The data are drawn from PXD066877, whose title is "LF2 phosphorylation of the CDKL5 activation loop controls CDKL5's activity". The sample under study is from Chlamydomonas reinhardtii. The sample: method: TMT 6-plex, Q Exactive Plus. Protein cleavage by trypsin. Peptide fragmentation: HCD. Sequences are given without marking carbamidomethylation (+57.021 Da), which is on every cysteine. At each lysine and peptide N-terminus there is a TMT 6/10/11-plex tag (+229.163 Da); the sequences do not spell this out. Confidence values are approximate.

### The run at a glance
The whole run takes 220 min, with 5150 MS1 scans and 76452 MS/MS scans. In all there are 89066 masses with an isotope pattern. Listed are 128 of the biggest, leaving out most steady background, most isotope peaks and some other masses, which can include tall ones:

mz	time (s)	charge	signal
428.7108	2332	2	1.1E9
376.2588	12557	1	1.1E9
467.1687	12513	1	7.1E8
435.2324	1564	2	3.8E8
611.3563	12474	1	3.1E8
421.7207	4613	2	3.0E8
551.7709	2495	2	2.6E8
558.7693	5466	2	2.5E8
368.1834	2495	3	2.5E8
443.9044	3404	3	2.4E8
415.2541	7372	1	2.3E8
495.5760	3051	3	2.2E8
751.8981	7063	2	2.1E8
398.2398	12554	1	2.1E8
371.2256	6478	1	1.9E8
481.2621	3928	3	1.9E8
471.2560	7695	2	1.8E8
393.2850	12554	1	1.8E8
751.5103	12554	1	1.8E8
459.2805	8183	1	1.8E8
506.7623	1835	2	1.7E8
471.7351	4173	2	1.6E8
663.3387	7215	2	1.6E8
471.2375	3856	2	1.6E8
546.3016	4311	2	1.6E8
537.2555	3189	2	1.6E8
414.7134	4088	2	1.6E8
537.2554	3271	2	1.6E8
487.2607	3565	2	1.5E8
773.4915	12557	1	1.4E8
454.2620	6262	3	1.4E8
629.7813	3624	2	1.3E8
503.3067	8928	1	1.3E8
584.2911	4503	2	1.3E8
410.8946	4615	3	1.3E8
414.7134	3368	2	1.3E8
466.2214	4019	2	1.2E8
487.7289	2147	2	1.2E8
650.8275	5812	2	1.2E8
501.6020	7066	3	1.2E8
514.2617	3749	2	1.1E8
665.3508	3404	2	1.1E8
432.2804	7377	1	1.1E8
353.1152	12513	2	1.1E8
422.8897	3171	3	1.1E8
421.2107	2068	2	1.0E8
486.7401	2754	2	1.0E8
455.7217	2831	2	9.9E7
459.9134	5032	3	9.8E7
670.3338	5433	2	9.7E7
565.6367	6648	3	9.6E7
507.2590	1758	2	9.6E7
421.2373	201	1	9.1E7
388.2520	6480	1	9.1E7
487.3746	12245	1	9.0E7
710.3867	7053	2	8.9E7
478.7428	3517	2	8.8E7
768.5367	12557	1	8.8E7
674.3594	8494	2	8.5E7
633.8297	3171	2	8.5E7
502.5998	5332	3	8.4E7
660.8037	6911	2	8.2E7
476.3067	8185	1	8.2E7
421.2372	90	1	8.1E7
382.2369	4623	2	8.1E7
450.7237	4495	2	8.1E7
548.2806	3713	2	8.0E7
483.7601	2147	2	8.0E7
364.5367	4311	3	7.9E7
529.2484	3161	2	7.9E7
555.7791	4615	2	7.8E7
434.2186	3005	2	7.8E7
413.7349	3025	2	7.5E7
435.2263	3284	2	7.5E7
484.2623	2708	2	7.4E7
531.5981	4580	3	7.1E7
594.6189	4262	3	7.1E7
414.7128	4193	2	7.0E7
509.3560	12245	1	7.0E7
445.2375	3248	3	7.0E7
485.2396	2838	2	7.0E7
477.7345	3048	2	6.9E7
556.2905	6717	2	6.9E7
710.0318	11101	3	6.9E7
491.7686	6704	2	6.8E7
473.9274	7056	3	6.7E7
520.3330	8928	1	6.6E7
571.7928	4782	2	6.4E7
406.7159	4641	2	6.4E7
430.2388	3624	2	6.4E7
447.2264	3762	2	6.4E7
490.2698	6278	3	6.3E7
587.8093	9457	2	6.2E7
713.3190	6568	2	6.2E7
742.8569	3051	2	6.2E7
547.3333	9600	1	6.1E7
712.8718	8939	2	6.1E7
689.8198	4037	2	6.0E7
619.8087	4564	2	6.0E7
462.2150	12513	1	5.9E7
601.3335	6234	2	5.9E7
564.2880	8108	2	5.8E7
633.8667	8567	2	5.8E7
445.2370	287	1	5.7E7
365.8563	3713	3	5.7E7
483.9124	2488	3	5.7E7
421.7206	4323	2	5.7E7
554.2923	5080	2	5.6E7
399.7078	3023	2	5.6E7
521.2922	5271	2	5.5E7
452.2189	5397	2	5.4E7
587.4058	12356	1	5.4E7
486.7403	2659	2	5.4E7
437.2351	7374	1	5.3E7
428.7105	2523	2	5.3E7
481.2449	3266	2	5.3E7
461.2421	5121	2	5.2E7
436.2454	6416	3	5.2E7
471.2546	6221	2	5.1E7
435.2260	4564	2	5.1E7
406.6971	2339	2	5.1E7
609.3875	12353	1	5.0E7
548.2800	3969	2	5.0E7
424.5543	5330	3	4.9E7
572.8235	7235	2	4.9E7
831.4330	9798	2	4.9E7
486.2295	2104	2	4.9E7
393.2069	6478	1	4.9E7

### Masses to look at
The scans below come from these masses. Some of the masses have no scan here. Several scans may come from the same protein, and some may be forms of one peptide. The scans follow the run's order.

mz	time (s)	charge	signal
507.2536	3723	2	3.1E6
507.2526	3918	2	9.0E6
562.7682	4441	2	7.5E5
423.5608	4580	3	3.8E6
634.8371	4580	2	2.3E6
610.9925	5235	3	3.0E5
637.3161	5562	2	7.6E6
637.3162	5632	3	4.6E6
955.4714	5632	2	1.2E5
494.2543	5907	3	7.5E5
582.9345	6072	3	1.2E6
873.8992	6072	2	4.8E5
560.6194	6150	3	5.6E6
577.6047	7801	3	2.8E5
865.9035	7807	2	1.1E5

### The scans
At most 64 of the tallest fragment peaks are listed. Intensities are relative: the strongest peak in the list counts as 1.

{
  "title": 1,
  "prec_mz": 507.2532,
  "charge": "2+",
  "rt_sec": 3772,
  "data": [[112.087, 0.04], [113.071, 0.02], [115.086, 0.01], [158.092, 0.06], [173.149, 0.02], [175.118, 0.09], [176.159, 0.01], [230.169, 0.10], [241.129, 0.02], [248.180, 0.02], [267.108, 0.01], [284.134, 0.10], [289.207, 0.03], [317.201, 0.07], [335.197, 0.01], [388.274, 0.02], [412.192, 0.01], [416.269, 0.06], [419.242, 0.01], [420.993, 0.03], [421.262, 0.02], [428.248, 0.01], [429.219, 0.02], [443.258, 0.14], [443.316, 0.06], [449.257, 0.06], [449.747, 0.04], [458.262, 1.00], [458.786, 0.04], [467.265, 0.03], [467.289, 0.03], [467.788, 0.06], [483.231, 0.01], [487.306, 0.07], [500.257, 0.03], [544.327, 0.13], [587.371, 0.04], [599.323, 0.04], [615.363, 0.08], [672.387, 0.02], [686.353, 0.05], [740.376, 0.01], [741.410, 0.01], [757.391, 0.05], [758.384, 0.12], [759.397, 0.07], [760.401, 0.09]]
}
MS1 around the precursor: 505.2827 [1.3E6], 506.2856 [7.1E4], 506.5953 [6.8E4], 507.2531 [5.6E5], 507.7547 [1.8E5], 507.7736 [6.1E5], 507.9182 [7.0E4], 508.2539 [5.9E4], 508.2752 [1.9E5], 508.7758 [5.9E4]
Ranking:
1) SVAGAGS[+79.9663]R - 99%
Protein: Uncharacterized protein (CHLRE_01g025400v5, A0A2K3E6E5)
Explained peaks:
* 112.087 = R-NH3 immonium
* 158.092 = y1-NH3
* 175.118 = y1
* 230.169 = tag ion
* 289.207 = a1
* 317.201 = b1
* 388.274 = a2
* 416.269 = b2
* 429.219 = y5-H3PO4
* 458.262 = prec-H3PO4 2+
* 487.306 = b3
* 500.257 = y6-H3PO4
* 544.327 = b4
* 587.371 = a5
* 599.323 = y7-H3PO4
* 615.363 = b5
* 672.387 = b6
* 741.410 = b7-H3PO4

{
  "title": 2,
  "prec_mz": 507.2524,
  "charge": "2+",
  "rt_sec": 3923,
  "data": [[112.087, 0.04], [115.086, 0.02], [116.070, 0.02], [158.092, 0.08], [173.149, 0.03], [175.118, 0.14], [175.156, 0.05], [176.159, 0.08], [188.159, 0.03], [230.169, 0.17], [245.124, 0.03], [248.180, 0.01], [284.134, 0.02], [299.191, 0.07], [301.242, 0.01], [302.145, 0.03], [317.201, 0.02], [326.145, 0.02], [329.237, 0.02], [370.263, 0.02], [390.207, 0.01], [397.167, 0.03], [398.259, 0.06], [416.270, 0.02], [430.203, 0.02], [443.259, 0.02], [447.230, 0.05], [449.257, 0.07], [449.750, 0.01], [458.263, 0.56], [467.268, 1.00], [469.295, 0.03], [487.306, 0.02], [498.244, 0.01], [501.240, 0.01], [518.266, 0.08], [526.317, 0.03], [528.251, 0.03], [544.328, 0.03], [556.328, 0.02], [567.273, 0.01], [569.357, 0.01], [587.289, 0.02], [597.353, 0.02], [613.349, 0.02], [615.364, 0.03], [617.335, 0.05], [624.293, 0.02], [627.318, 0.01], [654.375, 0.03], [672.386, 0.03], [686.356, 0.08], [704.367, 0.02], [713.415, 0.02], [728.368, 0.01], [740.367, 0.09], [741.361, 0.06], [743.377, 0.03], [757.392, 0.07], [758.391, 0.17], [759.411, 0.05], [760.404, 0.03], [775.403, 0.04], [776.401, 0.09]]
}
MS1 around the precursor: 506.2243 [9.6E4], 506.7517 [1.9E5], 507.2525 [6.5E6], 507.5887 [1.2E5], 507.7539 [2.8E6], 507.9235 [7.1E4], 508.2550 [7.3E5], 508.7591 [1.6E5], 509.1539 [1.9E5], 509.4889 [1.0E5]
Ranking:
1) S[+79.9663]VAGAGSR - 99%
Protein: Uncharacterized protein (CHLRE_01g025400v5, A0A2K3E6E5)
Explained peaks:
* 112.087 = R-NH3 immonium
* 158.092 = y1-NH3
* 175.118 = y1
* 230.169 = tag ion
* 245.124 = y2-NH3
* 302.145 = y3-NH3
* 390.207 = y4
* 397.167 = b1
* 398.259 = b2-H3PO4
* 430.203 = y5-NH3
* 447.230 = y5
* 458.263 = prec-H3PO4 2+
* 469.295 = b3-H3PO4
* 498.244 = prec-H2O 2+
* 501.240 = y6-NH3
* 518.266 = y6
* 526.317 = b4-H3PO4
* 567.273 = b3
* 597.353 = b5-H3PO4
* 617.335 = y7
* 624.293 = b4
* 654.375 = b6-H3PO4

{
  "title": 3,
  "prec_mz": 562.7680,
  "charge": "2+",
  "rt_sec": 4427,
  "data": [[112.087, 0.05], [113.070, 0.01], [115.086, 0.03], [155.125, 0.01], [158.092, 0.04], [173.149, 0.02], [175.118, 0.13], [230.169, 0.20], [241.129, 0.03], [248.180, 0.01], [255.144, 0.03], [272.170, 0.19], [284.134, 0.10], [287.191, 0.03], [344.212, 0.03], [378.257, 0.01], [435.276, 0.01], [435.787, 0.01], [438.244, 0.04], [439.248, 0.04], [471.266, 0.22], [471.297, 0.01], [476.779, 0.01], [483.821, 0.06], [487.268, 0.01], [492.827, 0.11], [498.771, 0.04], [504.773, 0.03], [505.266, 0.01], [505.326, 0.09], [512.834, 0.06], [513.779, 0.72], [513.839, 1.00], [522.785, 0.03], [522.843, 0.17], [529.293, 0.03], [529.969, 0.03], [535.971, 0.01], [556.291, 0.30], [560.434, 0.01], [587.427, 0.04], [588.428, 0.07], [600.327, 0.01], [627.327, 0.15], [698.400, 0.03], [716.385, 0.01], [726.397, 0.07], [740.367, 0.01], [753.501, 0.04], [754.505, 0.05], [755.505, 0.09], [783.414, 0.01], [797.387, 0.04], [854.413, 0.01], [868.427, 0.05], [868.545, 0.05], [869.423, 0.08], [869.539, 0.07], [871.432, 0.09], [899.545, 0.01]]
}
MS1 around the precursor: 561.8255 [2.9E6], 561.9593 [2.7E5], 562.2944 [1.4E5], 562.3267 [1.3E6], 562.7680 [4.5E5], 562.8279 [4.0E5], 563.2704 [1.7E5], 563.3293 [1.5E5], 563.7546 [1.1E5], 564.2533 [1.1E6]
Ranking:
1) GGPDAVGS[+79.9663]R - 99%
Protein: Uncharacterized protein (CHLRE_01g025400v5, A0A2K3E6E5)
Explained peaks:
* 112.087 = R-NH3 immonium
* 158.092 = y1-NH3
* 175.118 = y1
* 230.169 = tag ion
* 287.191 = b1
* 344.212 = b2
* 471.266 = y5-H3PO4
* 513.779 = prec-H3PO4 2+
* 556.291 = b4
* 627.327 = b5
* 698.400 = a6
* 726.397 = b6
* 740.367 = y8-H3PO4
* 783.414 = b7

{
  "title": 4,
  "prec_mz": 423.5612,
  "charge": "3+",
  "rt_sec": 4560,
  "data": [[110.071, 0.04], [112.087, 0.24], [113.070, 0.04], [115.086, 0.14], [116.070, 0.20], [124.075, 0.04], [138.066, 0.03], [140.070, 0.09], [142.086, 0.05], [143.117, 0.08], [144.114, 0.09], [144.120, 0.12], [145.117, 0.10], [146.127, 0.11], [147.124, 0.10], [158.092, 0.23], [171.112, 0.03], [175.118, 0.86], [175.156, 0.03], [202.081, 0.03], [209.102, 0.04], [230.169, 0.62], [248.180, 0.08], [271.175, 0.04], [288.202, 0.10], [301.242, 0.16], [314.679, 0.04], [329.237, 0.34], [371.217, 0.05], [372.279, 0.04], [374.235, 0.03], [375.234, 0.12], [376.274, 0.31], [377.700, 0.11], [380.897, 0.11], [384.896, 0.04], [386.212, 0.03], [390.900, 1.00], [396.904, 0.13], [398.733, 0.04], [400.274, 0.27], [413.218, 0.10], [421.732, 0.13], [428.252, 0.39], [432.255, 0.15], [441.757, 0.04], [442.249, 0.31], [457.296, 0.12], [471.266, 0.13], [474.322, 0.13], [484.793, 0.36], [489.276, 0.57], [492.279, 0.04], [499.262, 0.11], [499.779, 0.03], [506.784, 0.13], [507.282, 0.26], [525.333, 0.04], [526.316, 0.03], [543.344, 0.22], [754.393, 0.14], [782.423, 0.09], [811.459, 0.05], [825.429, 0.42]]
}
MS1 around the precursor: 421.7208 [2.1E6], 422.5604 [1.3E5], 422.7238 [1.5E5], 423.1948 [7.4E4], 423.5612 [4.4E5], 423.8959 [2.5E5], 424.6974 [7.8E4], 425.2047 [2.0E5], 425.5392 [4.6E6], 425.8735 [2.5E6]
Ranking:
1) VAGS[+79.9663]RGGSLR - 99%
Protein: Uncharacterized protein (CHLRE_01g025400v5, A0A2K3E6E5)
Explained peaks:
* 112.087 = R-NH3 immonium
* 158.092 = y1-NH3
* 175.118 = y1
* 202.081 = internal GGS
* 230.169 = tag ion
* 271.175 = y2-NH3
* 288.202 = y2
* 301.242 = a1
* 314.679 = y6-NH3 2+
* 329.237 = b1
* 372.279 = a2
* 375.234 = y3
* 386.212 = y8-H3PO4 2+
* 390.900 = prec-H3PO4 3+
* 398.733 = b7-H3PO4 2+
* 400.274 = b2
* 421.732 = y9-H3PO4 2+
* 432.255 = y4
* 442.249 = b8-H3PO4 2+
* 457.296 = b3
* 471.266 = y5-H2O
* 489.276 = y5
* 526.316 = b4-H3PO4

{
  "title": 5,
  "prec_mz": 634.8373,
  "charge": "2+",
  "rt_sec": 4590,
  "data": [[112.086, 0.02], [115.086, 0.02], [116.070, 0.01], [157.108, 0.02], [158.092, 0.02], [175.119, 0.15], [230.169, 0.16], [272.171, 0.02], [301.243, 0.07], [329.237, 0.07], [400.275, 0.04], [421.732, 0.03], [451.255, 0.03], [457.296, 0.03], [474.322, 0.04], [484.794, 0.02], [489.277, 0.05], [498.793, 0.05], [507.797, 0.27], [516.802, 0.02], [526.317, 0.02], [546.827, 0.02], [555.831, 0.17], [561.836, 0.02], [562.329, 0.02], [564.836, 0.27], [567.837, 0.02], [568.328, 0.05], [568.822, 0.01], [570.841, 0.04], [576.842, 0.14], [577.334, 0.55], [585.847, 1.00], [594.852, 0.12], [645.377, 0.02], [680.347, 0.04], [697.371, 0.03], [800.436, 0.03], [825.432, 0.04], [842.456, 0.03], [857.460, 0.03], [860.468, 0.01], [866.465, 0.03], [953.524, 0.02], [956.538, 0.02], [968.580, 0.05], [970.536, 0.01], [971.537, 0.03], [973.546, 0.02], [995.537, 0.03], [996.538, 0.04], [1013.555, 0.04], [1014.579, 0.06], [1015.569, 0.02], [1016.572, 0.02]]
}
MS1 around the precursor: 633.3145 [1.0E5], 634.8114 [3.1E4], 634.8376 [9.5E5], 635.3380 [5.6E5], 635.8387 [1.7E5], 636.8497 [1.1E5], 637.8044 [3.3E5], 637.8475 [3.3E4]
Same neutral mass as scan 4, in a different charge state and at about the same time. Recurring here: scan 4's b1, b2, b3, y1 and y5.
Ranking:
1) VAGS[+79.9663]RGGSLR - 99%
Protein: Uncharacterized protein (CHLRE_01g025400v5, A0A2K3E6E5)
Explained peaks:
* 112.086 = R-NH3 immonium
* 157.108 = y1-H2O
* 158.092 = y1-NH3
* 175.119 = y1
* 230.169 = tag ion
* 301.243 = a1
* 329.237 = b1
* 400.275 = b2
* 421.732 = y9-H3PO4 2+
* 457.296 = b3
* 489.277 = y5
* 498.793 = b9-H3PO4 2+
* 526.317 = b4-H3PO4
* 585.847 = prec-H3PO4 2+
* 645.377 = y6
* 842.456 = y9-H3PO4

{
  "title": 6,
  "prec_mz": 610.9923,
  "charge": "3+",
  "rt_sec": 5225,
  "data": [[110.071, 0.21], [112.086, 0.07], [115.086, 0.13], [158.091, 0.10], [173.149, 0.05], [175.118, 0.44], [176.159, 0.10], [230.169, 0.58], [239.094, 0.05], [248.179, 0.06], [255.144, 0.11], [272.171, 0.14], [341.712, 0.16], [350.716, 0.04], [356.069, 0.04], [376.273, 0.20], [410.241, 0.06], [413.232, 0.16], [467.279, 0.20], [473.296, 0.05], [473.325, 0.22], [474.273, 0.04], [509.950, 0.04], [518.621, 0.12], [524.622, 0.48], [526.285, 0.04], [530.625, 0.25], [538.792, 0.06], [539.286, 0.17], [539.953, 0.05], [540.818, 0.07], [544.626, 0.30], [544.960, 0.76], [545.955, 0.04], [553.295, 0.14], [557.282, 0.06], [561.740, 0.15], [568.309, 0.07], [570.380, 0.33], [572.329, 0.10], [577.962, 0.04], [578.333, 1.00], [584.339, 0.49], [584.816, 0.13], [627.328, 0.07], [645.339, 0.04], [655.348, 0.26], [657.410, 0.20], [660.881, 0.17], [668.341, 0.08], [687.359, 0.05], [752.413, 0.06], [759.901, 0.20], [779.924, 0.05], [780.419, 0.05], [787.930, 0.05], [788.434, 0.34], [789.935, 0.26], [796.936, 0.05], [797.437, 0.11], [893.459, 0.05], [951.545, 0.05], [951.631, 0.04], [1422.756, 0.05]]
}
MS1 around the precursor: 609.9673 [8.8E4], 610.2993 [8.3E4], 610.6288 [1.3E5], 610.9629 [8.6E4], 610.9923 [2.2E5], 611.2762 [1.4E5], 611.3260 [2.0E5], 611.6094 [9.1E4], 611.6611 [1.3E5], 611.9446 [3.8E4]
Ranking:
1) GGS[+79.9663]LRHQESPPK - 99%
Protein: Uncharacterized protein (CHLRE_01g025400v5, A0A2K3E6E5)
Explained peaks:
* 110.071 = H immonium
* 112.086 = R-NH3 immonium
* 230.169 = tag ion
* 341.712 = b5-H3PO4 2+
* 376.273 = y1
* 410.241 = b6-H3PO4 2+
* 413.232 = b3-H3PO4
* 473.325 = y2
* 474.273 = b7-H3PO4 2+
* 526.285 = y7 2+
* 538.792 = b8-H3PO4 2+
* 570.380 = y3
* 578.333 = prec-H3PO4 3+
* 657.410 = y4
* 660.881 = y9 2+

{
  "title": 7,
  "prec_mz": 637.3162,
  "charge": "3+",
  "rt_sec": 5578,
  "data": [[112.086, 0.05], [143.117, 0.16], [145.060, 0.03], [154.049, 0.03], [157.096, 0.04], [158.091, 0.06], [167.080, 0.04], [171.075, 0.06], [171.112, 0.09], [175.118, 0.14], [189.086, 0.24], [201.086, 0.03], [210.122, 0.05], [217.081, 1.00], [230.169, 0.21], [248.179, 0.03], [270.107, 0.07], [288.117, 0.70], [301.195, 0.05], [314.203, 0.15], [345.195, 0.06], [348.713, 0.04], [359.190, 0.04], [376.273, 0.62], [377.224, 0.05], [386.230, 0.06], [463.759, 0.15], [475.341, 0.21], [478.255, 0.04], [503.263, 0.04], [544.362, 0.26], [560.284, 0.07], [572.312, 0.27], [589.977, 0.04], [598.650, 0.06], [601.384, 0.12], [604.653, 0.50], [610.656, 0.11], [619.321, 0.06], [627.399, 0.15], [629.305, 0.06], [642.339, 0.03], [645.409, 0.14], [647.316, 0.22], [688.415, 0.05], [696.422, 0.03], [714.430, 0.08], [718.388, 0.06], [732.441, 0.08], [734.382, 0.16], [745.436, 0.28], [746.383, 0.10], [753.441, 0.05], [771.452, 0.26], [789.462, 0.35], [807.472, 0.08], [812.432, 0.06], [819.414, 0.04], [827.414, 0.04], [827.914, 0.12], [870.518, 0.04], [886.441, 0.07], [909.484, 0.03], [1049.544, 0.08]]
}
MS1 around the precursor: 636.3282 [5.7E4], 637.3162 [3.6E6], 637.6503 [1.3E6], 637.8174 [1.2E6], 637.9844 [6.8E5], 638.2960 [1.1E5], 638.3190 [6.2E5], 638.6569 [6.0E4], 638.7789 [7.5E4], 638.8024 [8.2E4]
Ranking:
1) DGTGSVAS[+79.9663]PTRPTAAGR - 99%
Protein: Uncharacterized protein (CHLRE_01g025400v5, A0A2K3E6E5)
Explained peaks:
* 112.086 = R-NH3 immonium
* 158.091 = y1-NH3
* 175.118 = y1
* 230.169 = tag ion
* 345.195 = b1
* 463.759 = y9 2+
* 503.263 = b3
* 560.284 = b4
* 572.312 = y6
* 604.653 = prec-H3PO4 3+
* 619.321 = a5
* 629.305 = b5-H2O
* 647.316 = b5
* 718.388 = a6
* 734.382 = y16-H3PO4 2+
* 746.383 = b6
* 812.432 = y8-NH3
* 819.414 = b16-H3PO4 2+
* 886.441 = b8-H3PO4
* 909.484 = y9-NH3

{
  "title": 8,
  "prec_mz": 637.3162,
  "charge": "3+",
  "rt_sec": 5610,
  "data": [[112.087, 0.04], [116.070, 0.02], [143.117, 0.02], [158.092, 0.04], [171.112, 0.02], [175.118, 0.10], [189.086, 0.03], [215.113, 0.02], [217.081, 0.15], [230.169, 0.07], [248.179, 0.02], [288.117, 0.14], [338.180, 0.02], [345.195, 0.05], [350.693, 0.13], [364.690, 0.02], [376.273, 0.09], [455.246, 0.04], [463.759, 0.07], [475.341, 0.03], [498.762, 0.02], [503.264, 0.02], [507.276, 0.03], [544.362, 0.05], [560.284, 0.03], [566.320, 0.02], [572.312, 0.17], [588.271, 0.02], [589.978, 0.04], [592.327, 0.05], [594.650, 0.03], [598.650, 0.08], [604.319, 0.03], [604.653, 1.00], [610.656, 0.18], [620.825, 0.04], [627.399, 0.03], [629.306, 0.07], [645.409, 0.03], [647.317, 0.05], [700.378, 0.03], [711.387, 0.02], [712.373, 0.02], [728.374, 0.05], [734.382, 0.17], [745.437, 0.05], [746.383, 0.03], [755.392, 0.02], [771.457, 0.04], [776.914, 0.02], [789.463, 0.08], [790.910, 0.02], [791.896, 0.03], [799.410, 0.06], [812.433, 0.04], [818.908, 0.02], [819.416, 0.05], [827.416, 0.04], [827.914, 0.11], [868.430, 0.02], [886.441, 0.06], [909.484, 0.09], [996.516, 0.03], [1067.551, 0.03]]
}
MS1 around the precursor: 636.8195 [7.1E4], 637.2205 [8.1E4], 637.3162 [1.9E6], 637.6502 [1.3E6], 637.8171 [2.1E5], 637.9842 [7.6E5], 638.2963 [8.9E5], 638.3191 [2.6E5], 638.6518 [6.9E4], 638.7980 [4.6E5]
Same precursor as scan 7. A modification may sit on another residue here, which would move the fragments between the two sites. The peaks in common include scan 7's b1, b3, b4, y1, y6 and y9 2+.
Ranking:
1) DGTGS[+79.9663]VASPTRPTAAGR - 99%
Protein: Uncharacterized protein (CHLRE_01g025400v5, A0A2K3E6E5)
Explained peaks:
* 112.087 = R-NH3 immonium
* 143.117 = internal VA-CO
* 158.092 = y1-NH3
* 171.112 = internal VA
* 175.118 = y1
* 215.113 = y2-NH3
* 230.169 = tag ion
* 345.195 = b1
* 455.246 = y9-NH3 2+
* 463.759 = y9 2+
* 498.762 = y10-NH3 2+
* 503.264 = b3
* 507.276 = y10 2+
* 560.284 = b4
* 572.312 = y6
* 592.327 = y12 2+
* 604.653 = prec-H3PO4 3+
* 620.825 = b11-H3PO4 2+
* 629.306 = b5-H3PO4
* 711.387 = y7-NH3
* 728.374 = b6-H3PO4
* 734.382 = y16-H3PO4 2+
* 755.392 = b14-H3PO4 2+
* 790.910 = b15-H3PO4 2+
* 799.410 = b7-H3PO4
* 812.433 = y8-NH3
* 819.416 = b16-H3PO4 2+
* 886.441 = b8-H3PO4
* 909.484 = y9-NH3
* 996.516 = y10-NH3
* 1067.551 = y11-NH3

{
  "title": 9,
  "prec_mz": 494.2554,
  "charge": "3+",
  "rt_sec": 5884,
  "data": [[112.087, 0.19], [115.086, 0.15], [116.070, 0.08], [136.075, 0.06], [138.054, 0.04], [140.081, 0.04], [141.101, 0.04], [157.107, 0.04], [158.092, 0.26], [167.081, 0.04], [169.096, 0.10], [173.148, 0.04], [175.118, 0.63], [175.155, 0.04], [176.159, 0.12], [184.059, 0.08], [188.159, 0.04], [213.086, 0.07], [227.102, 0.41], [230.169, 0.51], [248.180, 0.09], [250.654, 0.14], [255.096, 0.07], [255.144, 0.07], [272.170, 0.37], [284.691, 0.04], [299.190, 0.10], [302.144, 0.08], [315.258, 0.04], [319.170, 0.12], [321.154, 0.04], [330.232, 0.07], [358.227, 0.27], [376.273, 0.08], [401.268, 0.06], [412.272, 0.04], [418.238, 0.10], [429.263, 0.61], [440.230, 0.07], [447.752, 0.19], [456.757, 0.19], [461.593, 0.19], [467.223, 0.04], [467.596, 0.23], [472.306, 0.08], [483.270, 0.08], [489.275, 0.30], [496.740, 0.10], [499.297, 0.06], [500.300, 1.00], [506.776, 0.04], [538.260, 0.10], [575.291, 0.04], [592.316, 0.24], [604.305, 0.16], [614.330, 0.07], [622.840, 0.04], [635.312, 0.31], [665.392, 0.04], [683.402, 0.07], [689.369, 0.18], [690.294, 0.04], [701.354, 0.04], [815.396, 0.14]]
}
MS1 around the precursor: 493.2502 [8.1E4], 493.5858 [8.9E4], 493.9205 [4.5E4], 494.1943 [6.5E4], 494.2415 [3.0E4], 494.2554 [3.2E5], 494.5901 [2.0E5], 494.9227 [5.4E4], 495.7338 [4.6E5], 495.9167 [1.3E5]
Ranking:
1) S[+79.9663]IRGGPDAVGSR - 99%
Protein: Uncharacterized protein (CHLRE_01g025400v5, A0A2K3E6E5)
Explained peaks:
* 112.087 = R-NH3 immonium
* 157.107 = y1-H2O
* 158.092 = y1-NH3
* 175.118 = y1
* 230.169 = tag ion
* 284.691 = b3-H3PO4 2+
* 302.144 = y3-NH3
* 319.170 = y3
* 412.272 = b2-H3PO4
* 418.238 = y4
* 447.752 = b7-H3PO4 2+
* 461.593 = prec-H3PO4 3+
* 483.270 = b8-H3PO4 2+
* 489.275 = y5
* 496.740 = b7 2+
* 604.305 = y6
* 701.354 = y7
* 815.396 = y9

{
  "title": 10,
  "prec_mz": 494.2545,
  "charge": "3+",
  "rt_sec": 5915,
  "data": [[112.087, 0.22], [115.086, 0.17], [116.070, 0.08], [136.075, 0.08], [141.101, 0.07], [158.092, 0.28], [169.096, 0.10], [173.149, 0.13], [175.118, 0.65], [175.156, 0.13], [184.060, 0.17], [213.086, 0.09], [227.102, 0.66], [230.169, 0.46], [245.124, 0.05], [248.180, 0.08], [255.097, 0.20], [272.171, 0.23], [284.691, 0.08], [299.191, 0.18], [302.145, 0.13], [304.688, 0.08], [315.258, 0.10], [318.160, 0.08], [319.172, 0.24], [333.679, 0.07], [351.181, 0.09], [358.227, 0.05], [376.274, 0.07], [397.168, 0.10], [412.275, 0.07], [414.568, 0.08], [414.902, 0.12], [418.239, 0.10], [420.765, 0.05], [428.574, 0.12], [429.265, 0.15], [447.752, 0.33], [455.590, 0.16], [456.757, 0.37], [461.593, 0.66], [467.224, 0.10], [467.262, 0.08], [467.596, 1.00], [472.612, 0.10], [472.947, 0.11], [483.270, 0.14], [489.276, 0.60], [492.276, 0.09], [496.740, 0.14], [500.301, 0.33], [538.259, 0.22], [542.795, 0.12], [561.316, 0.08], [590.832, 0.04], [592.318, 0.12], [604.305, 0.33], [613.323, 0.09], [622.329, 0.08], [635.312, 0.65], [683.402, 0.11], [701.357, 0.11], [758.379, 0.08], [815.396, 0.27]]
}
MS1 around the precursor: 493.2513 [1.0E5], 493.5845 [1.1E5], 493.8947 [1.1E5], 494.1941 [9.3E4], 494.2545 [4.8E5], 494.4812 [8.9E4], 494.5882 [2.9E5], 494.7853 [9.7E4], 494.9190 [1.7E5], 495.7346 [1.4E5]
The same precursor as scan 9. The peaks in common include that scan's b7 2+, y1, y3, y4, y5, y6, y7 and y9.
Ranking:
1) S[+79.9663]IRGGPDAVGSR - 99%
Protein: Uncharacterized protein (CHLRE_01g025400v5, A0A2K3E6E5)
Explained peaks:
* 112.087 = R-NH3 immonium
* 158.092 = y1-NH3
* 175.118 = y1
* 230.169 = tag ion
* 245.124 = y2-NH3
* 284.691 = b3-H3PO4 2+
* 302.145 = y3-NH3
* 319.172 = y3
* 333.679 = b3 2+
* 351.181 = y7 2+
* 397.168 = b1
* 412.275 = b2-H3PO4
* 418.239 = y4
* 447.752 = b7-H3PO4 2+
* 461.593 = prec-H3PO4 3+
* 483.270 = b8-H3PO4 2+
* 489.276 = y5
* 496.740 = b7 2+
* 542.795 = y11 2+
* 561.316 = b10-H3PO4 2+
* 604.305 = y6
* 701.357 = y7
* 758.379 = y8
* 815.396 = y9

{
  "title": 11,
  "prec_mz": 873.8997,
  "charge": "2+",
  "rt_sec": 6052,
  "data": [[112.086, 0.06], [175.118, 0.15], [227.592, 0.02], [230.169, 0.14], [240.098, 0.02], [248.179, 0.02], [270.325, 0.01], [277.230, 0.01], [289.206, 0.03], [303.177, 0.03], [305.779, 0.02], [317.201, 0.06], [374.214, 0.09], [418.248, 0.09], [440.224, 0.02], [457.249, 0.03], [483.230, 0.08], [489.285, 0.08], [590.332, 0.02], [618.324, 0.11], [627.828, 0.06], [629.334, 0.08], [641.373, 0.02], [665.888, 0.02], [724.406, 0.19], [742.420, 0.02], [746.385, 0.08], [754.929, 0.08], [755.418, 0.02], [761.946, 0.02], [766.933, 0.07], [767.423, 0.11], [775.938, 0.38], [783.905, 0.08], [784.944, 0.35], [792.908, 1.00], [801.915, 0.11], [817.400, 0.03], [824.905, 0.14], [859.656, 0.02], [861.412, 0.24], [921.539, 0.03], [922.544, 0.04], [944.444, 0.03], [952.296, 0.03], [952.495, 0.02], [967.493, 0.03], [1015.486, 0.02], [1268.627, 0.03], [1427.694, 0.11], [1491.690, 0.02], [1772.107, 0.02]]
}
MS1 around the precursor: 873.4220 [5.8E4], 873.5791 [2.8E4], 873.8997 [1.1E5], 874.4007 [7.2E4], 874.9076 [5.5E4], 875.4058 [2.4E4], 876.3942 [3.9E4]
Ranking:
1) STAEQDM[+15.9949]ALT[+79.9663]AQR - 99%
Protein: Uncharacterized protein (CHLRE_01g025400v5, A0A2K3E6E5)
Explained peaks:
* 112.086 = R-NH3 immonium
* 175.118 = y1
* 230.169 = tag ion
* 289.206 = a1
* 303.177 = y2
* 317.201 = b1
* 374.214 = y3
* 418.248 = b2
* 457.249 = y4-H3PO4
* 489.285 = b3
* 590.332 = a4
* 618.324 = b4
* 641.373 = y6-H3PO4
* 746.385 = b5
* 824.905 = prec-H3PO4 2+
* 861.412 = b6
* 944.444 = b7-CH4SO
* 1015.486 = b8-CH4SO

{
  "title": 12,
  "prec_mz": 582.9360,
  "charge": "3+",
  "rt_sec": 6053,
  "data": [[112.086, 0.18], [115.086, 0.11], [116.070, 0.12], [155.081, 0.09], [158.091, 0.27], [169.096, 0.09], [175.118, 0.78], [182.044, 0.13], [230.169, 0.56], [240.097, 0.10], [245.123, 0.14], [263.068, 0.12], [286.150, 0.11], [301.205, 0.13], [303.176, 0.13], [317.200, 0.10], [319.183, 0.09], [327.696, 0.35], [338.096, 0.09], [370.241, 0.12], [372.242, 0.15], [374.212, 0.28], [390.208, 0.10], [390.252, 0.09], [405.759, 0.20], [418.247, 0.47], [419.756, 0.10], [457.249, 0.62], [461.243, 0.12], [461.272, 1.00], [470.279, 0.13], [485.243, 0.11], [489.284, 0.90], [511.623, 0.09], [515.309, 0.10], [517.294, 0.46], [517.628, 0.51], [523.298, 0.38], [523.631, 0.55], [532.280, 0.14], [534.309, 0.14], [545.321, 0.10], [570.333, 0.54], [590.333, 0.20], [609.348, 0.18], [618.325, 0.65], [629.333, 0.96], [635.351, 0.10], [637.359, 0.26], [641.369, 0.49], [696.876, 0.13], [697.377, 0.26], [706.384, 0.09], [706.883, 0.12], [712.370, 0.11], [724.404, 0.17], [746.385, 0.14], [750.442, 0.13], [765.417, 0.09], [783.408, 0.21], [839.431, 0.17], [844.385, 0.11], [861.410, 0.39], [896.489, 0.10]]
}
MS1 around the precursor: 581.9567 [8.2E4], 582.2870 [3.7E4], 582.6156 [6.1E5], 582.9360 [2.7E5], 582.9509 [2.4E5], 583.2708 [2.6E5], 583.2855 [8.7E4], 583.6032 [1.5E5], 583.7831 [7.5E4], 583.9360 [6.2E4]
The same neutral mass as scan 11, at another charge and at about the same time. The peaks in common include scan 11's b2, b3, b4, b5, b6, y1, y2 and y3.
Ranking:
1) STAEQDM[+15.9949]ALT[+79.9663]AQR - 99%
Protein: Uncharacterized protein (CHLRE_01g025400v5, A0A2K3E6E5)
Explained peaks:
* 112.086 = R-NH3 immonium
* 158.091 = y1-NH3
* 175.118 = y1
* 230.169 = tag ion
* 286.150 = y2-NH3
* 303.176 = y2
* 317.200 = b1
* 374.212 = y3
* 390.252 = a2
* 418.247 = b2
* 457.249 = y4-H3PO4
* 489.284 = b3
* 570.333 = y5-H3PO4
* 590.333 = a4
* 618.325 = b4
* 641.369 = y6-H3PO4
* 746.385 = b5
* 844.385 = b6-NH3
* 861.410 = b6

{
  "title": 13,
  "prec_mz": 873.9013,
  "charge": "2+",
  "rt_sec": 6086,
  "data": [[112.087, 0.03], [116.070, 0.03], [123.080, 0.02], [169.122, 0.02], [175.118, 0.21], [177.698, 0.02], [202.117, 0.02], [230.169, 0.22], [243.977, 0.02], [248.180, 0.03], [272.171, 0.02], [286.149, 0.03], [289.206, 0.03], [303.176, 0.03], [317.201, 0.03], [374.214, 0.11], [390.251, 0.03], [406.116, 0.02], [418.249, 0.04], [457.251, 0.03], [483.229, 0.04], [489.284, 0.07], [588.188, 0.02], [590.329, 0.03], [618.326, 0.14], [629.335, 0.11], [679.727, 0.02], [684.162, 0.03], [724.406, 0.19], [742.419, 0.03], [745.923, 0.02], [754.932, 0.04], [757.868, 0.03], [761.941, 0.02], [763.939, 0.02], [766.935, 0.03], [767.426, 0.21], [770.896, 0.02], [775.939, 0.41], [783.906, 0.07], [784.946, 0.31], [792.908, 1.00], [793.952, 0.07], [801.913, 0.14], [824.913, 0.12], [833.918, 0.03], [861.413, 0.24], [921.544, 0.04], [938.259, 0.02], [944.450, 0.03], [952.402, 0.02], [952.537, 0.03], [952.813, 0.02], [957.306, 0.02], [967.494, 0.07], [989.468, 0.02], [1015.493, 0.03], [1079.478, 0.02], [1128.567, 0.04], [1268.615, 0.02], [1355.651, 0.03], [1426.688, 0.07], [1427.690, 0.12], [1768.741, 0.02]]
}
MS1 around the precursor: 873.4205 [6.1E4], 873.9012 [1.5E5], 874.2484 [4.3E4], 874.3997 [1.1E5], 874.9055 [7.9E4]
Same neutral mass as scan 12, at another charge. Shared peaks include that scan's b1, b2, b3, b4, b6, y1, y2 and y3.
Ranking:
1) STAEQDM[+15.9949]ALT[+79.9663]AQR - 99%
Protein: Uncharacterized protein (CHLRE_01g025400v5, A0A2K3E6E5)
Explained peaks:
* 112.087 = R-NH3 immonium
* 175.118 = y1
* 230.169 = tag ion
* 286.149 = y2-NH3
* 289.206 = a1
* 303.176 = y2
* 317.201 = b1
* 374.214 = y3
* 390.251 = a2
* 418.249 = b2
* 457.251 = y4-H3PO4
* 489.284 = b3
* 590.329 = a4
* 618.326 = b4
* 824.913 = prec-H3PO4 2+
* 861.413 = b6
* 944.450 = b7-CH4SO
* 1079.478 = b8
* 1128.567 = b9-CH4SO

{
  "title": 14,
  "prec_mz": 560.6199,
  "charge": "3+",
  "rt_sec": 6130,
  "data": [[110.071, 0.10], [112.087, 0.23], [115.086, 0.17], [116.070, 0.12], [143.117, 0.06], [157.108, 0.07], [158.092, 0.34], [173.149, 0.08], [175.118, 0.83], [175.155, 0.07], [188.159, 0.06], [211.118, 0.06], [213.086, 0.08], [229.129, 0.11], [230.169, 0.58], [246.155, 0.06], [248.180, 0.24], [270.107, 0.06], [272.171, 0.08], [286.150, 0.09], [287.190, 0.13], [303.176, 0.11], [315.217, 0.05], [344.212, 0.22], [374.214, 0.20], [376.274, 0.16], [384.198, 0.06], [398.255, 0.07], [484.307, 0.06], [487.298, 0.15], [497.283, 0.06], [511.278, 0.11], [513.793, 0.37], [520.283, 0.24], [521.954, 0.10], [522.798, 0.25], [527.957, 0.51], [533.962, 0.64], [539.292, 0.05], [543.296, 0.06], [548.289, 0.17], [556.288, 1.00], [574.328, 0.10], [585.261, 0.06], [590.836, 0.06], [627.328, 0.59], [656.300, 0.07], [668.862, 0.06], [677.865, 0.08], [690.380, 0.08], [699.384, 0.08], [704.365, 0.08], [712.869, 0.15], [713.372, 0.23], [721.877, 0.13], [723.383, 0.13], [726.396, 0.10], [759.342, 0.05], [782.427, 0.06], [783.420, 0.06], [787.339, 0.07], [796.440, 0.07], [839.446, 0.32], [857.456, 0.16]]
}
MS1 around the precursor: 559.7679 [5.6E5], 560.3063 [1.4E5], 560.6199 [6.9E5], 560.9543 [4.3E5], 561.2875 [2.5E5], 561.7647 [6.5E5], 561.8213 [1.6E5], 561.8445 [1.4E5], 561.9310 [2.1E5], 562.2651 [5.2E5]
Relative to scan 3, this peptide measures about 555.32 Da heavier. Shared peaks include that scan's b1, b2, b4, b5, b6, b7 and y1.
Ranking:
1) GGPDAVGS[+79.9663]RSIAGAR - 60%
2) GGPDAVGSRS[+79.9663]IAGAR - 35%
These differ only in where the modification sits.
Protein: Uncharacterized protein (CHLRE_01g025400v5, A0A2K3E6E5)
Explained peaks (best match):
* 112.087 = R-NH3 immonium
* 157.108 = y1-H2O
* 158.092 = y1-NH3
* 175.118 = y1
* 213.086 = internal PD
* 229.129 = y2-NH3
* 230.169 = tag ion
* 246.155 = y2
* 270.107 = internal GPD
* 286.150 = y3-NH3
* 287.190 = b1
* 303.176 = y3
* 344.212 = b2
* 374.214 = y4
* 487.298 = y5
* 513.793 = y11-H3PO4 2+
* 527.957 = prec-H3PO4 3+
* 548.289 = b10-H3PO4 2+
* 556.288 = b4
* 574.328 = y6
* 627.328 = b5
* 668.862 = b13-H3PO4 2+
* 726.396 = b6
* 783.420 = b7

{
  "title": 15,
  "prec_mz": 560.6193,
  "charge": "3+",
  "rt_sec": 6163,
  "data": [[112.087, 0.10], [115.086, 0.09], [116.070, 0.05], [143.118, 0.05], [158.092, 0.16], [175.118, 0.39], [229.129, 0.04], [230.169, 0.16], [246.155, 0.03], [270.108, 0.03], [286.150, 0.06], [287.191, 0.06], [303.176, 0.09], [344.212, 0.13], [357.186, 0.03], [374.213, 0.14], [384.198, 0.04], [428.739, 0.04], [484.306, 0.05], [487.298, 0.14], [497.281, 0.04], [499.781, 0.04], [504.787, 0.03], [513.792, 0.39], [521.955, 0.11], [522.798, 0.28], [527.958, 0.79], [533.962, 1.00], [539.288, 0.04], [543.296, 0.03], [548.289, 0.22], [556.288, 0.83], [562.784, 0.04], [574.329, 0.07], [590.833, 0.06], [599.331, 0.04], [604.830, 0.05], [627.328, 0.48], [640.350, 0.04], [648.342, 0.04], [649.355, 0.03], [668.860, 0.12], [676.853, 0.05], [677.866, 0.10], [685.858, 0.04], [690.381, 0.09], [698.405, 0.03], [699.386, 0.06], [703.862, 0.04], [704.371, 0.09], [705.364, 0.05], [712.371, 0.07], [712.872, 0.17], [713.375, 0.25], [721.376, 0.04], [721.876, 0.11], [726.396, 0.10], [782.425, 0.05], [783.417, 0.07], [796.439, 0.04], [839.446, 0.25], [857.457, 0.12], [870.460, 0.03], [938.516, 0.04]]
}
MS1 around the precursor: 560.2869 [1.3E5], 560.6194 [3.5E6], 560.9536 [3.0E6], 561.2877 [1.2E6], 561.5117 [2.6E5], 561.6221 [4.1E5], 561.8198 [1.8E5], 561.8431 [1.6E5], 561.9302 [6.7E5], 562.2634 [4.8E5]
Compared with scan 3, this peptide measures about 555.31 Da heavier. Shared peaks include scan 3's b1, b2, b4, b5, b6, b7 and y1.
Ranking:
1) GGPDAVGS[+79.9663]RSIAGAR - 70%
2) GGPDAVGSRS[+79.9663]IAGAR - 30%
These differ only in where the modification sits.
Protein: Uncharacterized protein (CHLRE_01g025400v5, A0A2K3E6E5)
Explained peaks (best match):
* 112.087 = R-NH3 immonium
* 158.092 = y1-NH3
* 175.118 = y1
* 229.129 = y2-NH3
* 230.169 = tag ion
* 246.155 = y2
* 270.108 = internal GPD
* 286.150 = y3-NH3
* 287.191 = b1
* 303.176 = y3
* 344.212 = b2
* 357.186 = y4-NH3
* 374.213 = y4
* 428.739 = y9-H3PO4 2+
* 487.298 = y5
* 513.792 = y11-H3PO4 2+
* 527.958 = prec-H3PO4 3+
* 548.289 = b10-H3PO4 2+
* 556.288 = b4
* 562.784 = y11 2+
* 574.329 = y6
* 599.331 = a5
* 604.830 = b11-H3PO4 2+
* 627.328 = b5
* 640.350 = b12-H3PO4 2+
* 648.342 = y14-H3PO4 2+
* 668.860 = b13-H3PO4 2+
* 698.405 = a6
* 726.396 = b6
* 783.417 = b7

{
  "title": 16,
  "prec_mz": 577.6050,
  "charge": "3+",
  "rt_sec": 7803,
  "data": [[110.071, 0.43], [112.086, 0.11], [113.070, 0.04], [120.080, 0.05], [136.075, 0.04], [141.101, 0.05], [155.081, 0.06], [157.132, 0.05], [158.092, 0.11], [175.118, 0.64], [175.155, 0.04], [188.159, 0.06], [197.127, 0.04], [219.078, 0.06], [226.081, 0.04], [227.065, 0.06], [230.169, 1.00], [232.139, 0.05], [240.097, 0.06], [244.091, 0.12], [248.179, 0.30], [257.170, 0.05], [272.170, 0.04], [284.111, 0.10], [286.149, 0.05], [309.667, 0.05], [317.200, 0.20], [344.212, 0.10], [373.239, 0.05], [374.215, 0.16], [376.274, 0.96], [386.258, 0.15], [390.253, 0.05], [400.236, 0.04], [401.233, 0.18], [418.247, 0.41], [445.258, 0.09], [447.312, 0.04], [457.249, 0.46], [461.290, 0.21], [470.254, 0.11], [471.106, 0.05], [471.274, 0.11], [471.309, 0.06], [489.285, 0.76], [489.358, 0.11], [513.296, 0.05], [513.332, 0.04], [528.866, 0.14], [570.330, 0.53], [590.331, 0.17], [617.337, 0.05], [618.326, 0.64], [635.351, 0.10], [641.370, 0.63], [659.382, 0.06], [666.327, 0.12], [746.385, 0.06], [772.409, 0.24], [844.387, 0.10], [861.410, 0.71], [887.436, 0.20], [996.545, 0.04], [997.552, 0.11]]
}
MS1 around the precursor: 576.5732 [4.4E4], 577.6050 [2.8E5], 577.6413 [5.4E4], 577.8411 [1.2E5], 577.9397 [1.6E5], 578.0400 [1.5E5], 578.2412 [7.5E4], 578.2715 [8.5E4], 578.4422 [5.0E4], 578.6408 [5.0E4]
Against scan 11, this peptide measures about 15.99 Da lighter. Recurring here: scan 11's b1, b2, b3, b4, b5, b6, y1 and y3.
Ranking:
1) STAEQDMALT[+79.9663]AQR - 99%
Protein: Uncharacterized protein (CHLRE_01g025400v5, A0A2K3E6E5)
Explained peaks:
* 112.086 = R-NH3 immonium
* 158.092 = y1-NH3
* 175.118 = y1
* 230.169 = tag ion
* 244.091 = internal QD
* 286.149 = y2-NH3
* 317.200 = b1
* 374.215 = y3
* 390.253 = a2
* 400.236 = b2-H2O
* 418.247 = b2
* 457.249 = y4-H3PO4
* 461.290 = a3
* 471.274 = b3-H2O
* 489.285 = b3
* 570.330 = y5-H3PO4
* 590.331 = a4
* 618.326 = b4
* 641.370 = y6-H3PO4
* 746.385 = b5
* 772.409 = y7-H3PO4
* 844.387 = b6-NH3
* 861.410 = b6
* 887.436 = y8-H3PO4

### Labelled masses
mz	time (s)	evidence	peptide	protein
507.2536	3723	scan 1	SVAGAGS[+79.9663]R	Uncharacterized protein (A0A2K3E6E5)
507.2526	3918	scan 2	S[+79.9663]VAGAGSR	Uncharacterized protein (A0A2K3E6E5)
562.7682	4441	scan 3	GGPDAVGS[+79.9663]R	Uncharacterized protein (A0A2K3E6E5)
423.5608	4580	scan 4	VAGS[+79.9663]RGGSLR	Uncharacterized protein (A0A2K3E6E5)
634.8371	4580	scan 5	VAGS[+79.9663]RGGSLR	Uncharacterized protein (A0A2K3E6E5)
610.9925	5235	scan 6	GGS[+79.9663]LRHQESPPK	Uncharacterized protein (A0A2K3E6E5)
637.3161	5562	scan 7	DGTGSVAS[+79.9663]PTRPTAAGR	Uncharacterized protein (A0A2K3E6E5)
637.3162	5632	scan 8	DGTGS[+79.9663]VASPTRPTAAGR	Uncharacterized protein (A0A2K3E6E5)
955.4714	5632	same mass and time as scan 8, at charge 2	DGTGS[+79.9663]VASPTRPTAAGR	Uncharacterized protein (A0A2K3E6E5)
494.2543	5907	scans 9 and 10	S[+79.9663]IRGGPDAVGSR	Uncharacterized protein (A0A2K3E6E5)
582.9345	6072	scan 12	STAEQDM[+15.9949]ALT[+79.9663]AQR	Uncharacterized protein (A0A2K3E6E5)
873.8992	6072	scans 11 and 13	STAEQDM[+15.9949]ALT[+79.9663]AQR	Uncharacterized protein (A0A2K3E6E5)
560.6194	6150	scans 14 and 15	GGPDAVGS[+79.9663]RSIAGAR (site uncertain)	Uncharacterized protein (A0A2K3E6E5)
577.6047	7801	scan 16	STAEQDMALT[+79.9663]AQR	Uncharacterized protein (A0A2K3E6E5)
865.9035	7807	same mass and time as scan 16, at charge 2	STAEQDMALT[+79.9663]AQR	Uncharacterized protein (A0A2K3E6E5)

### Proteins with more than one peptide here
- Scans 1, 2, 3, 4, 5, 6, 7, 8, 9, 10, 11, 12, 13, 14, 15 and 16: 8 peptides of Uncharacterized protein (CHLRE_01g025400v5, A0A2K3E6E5). These scans cover residues 2-18, 331-343 and 1416-1458 of its 4929 residues.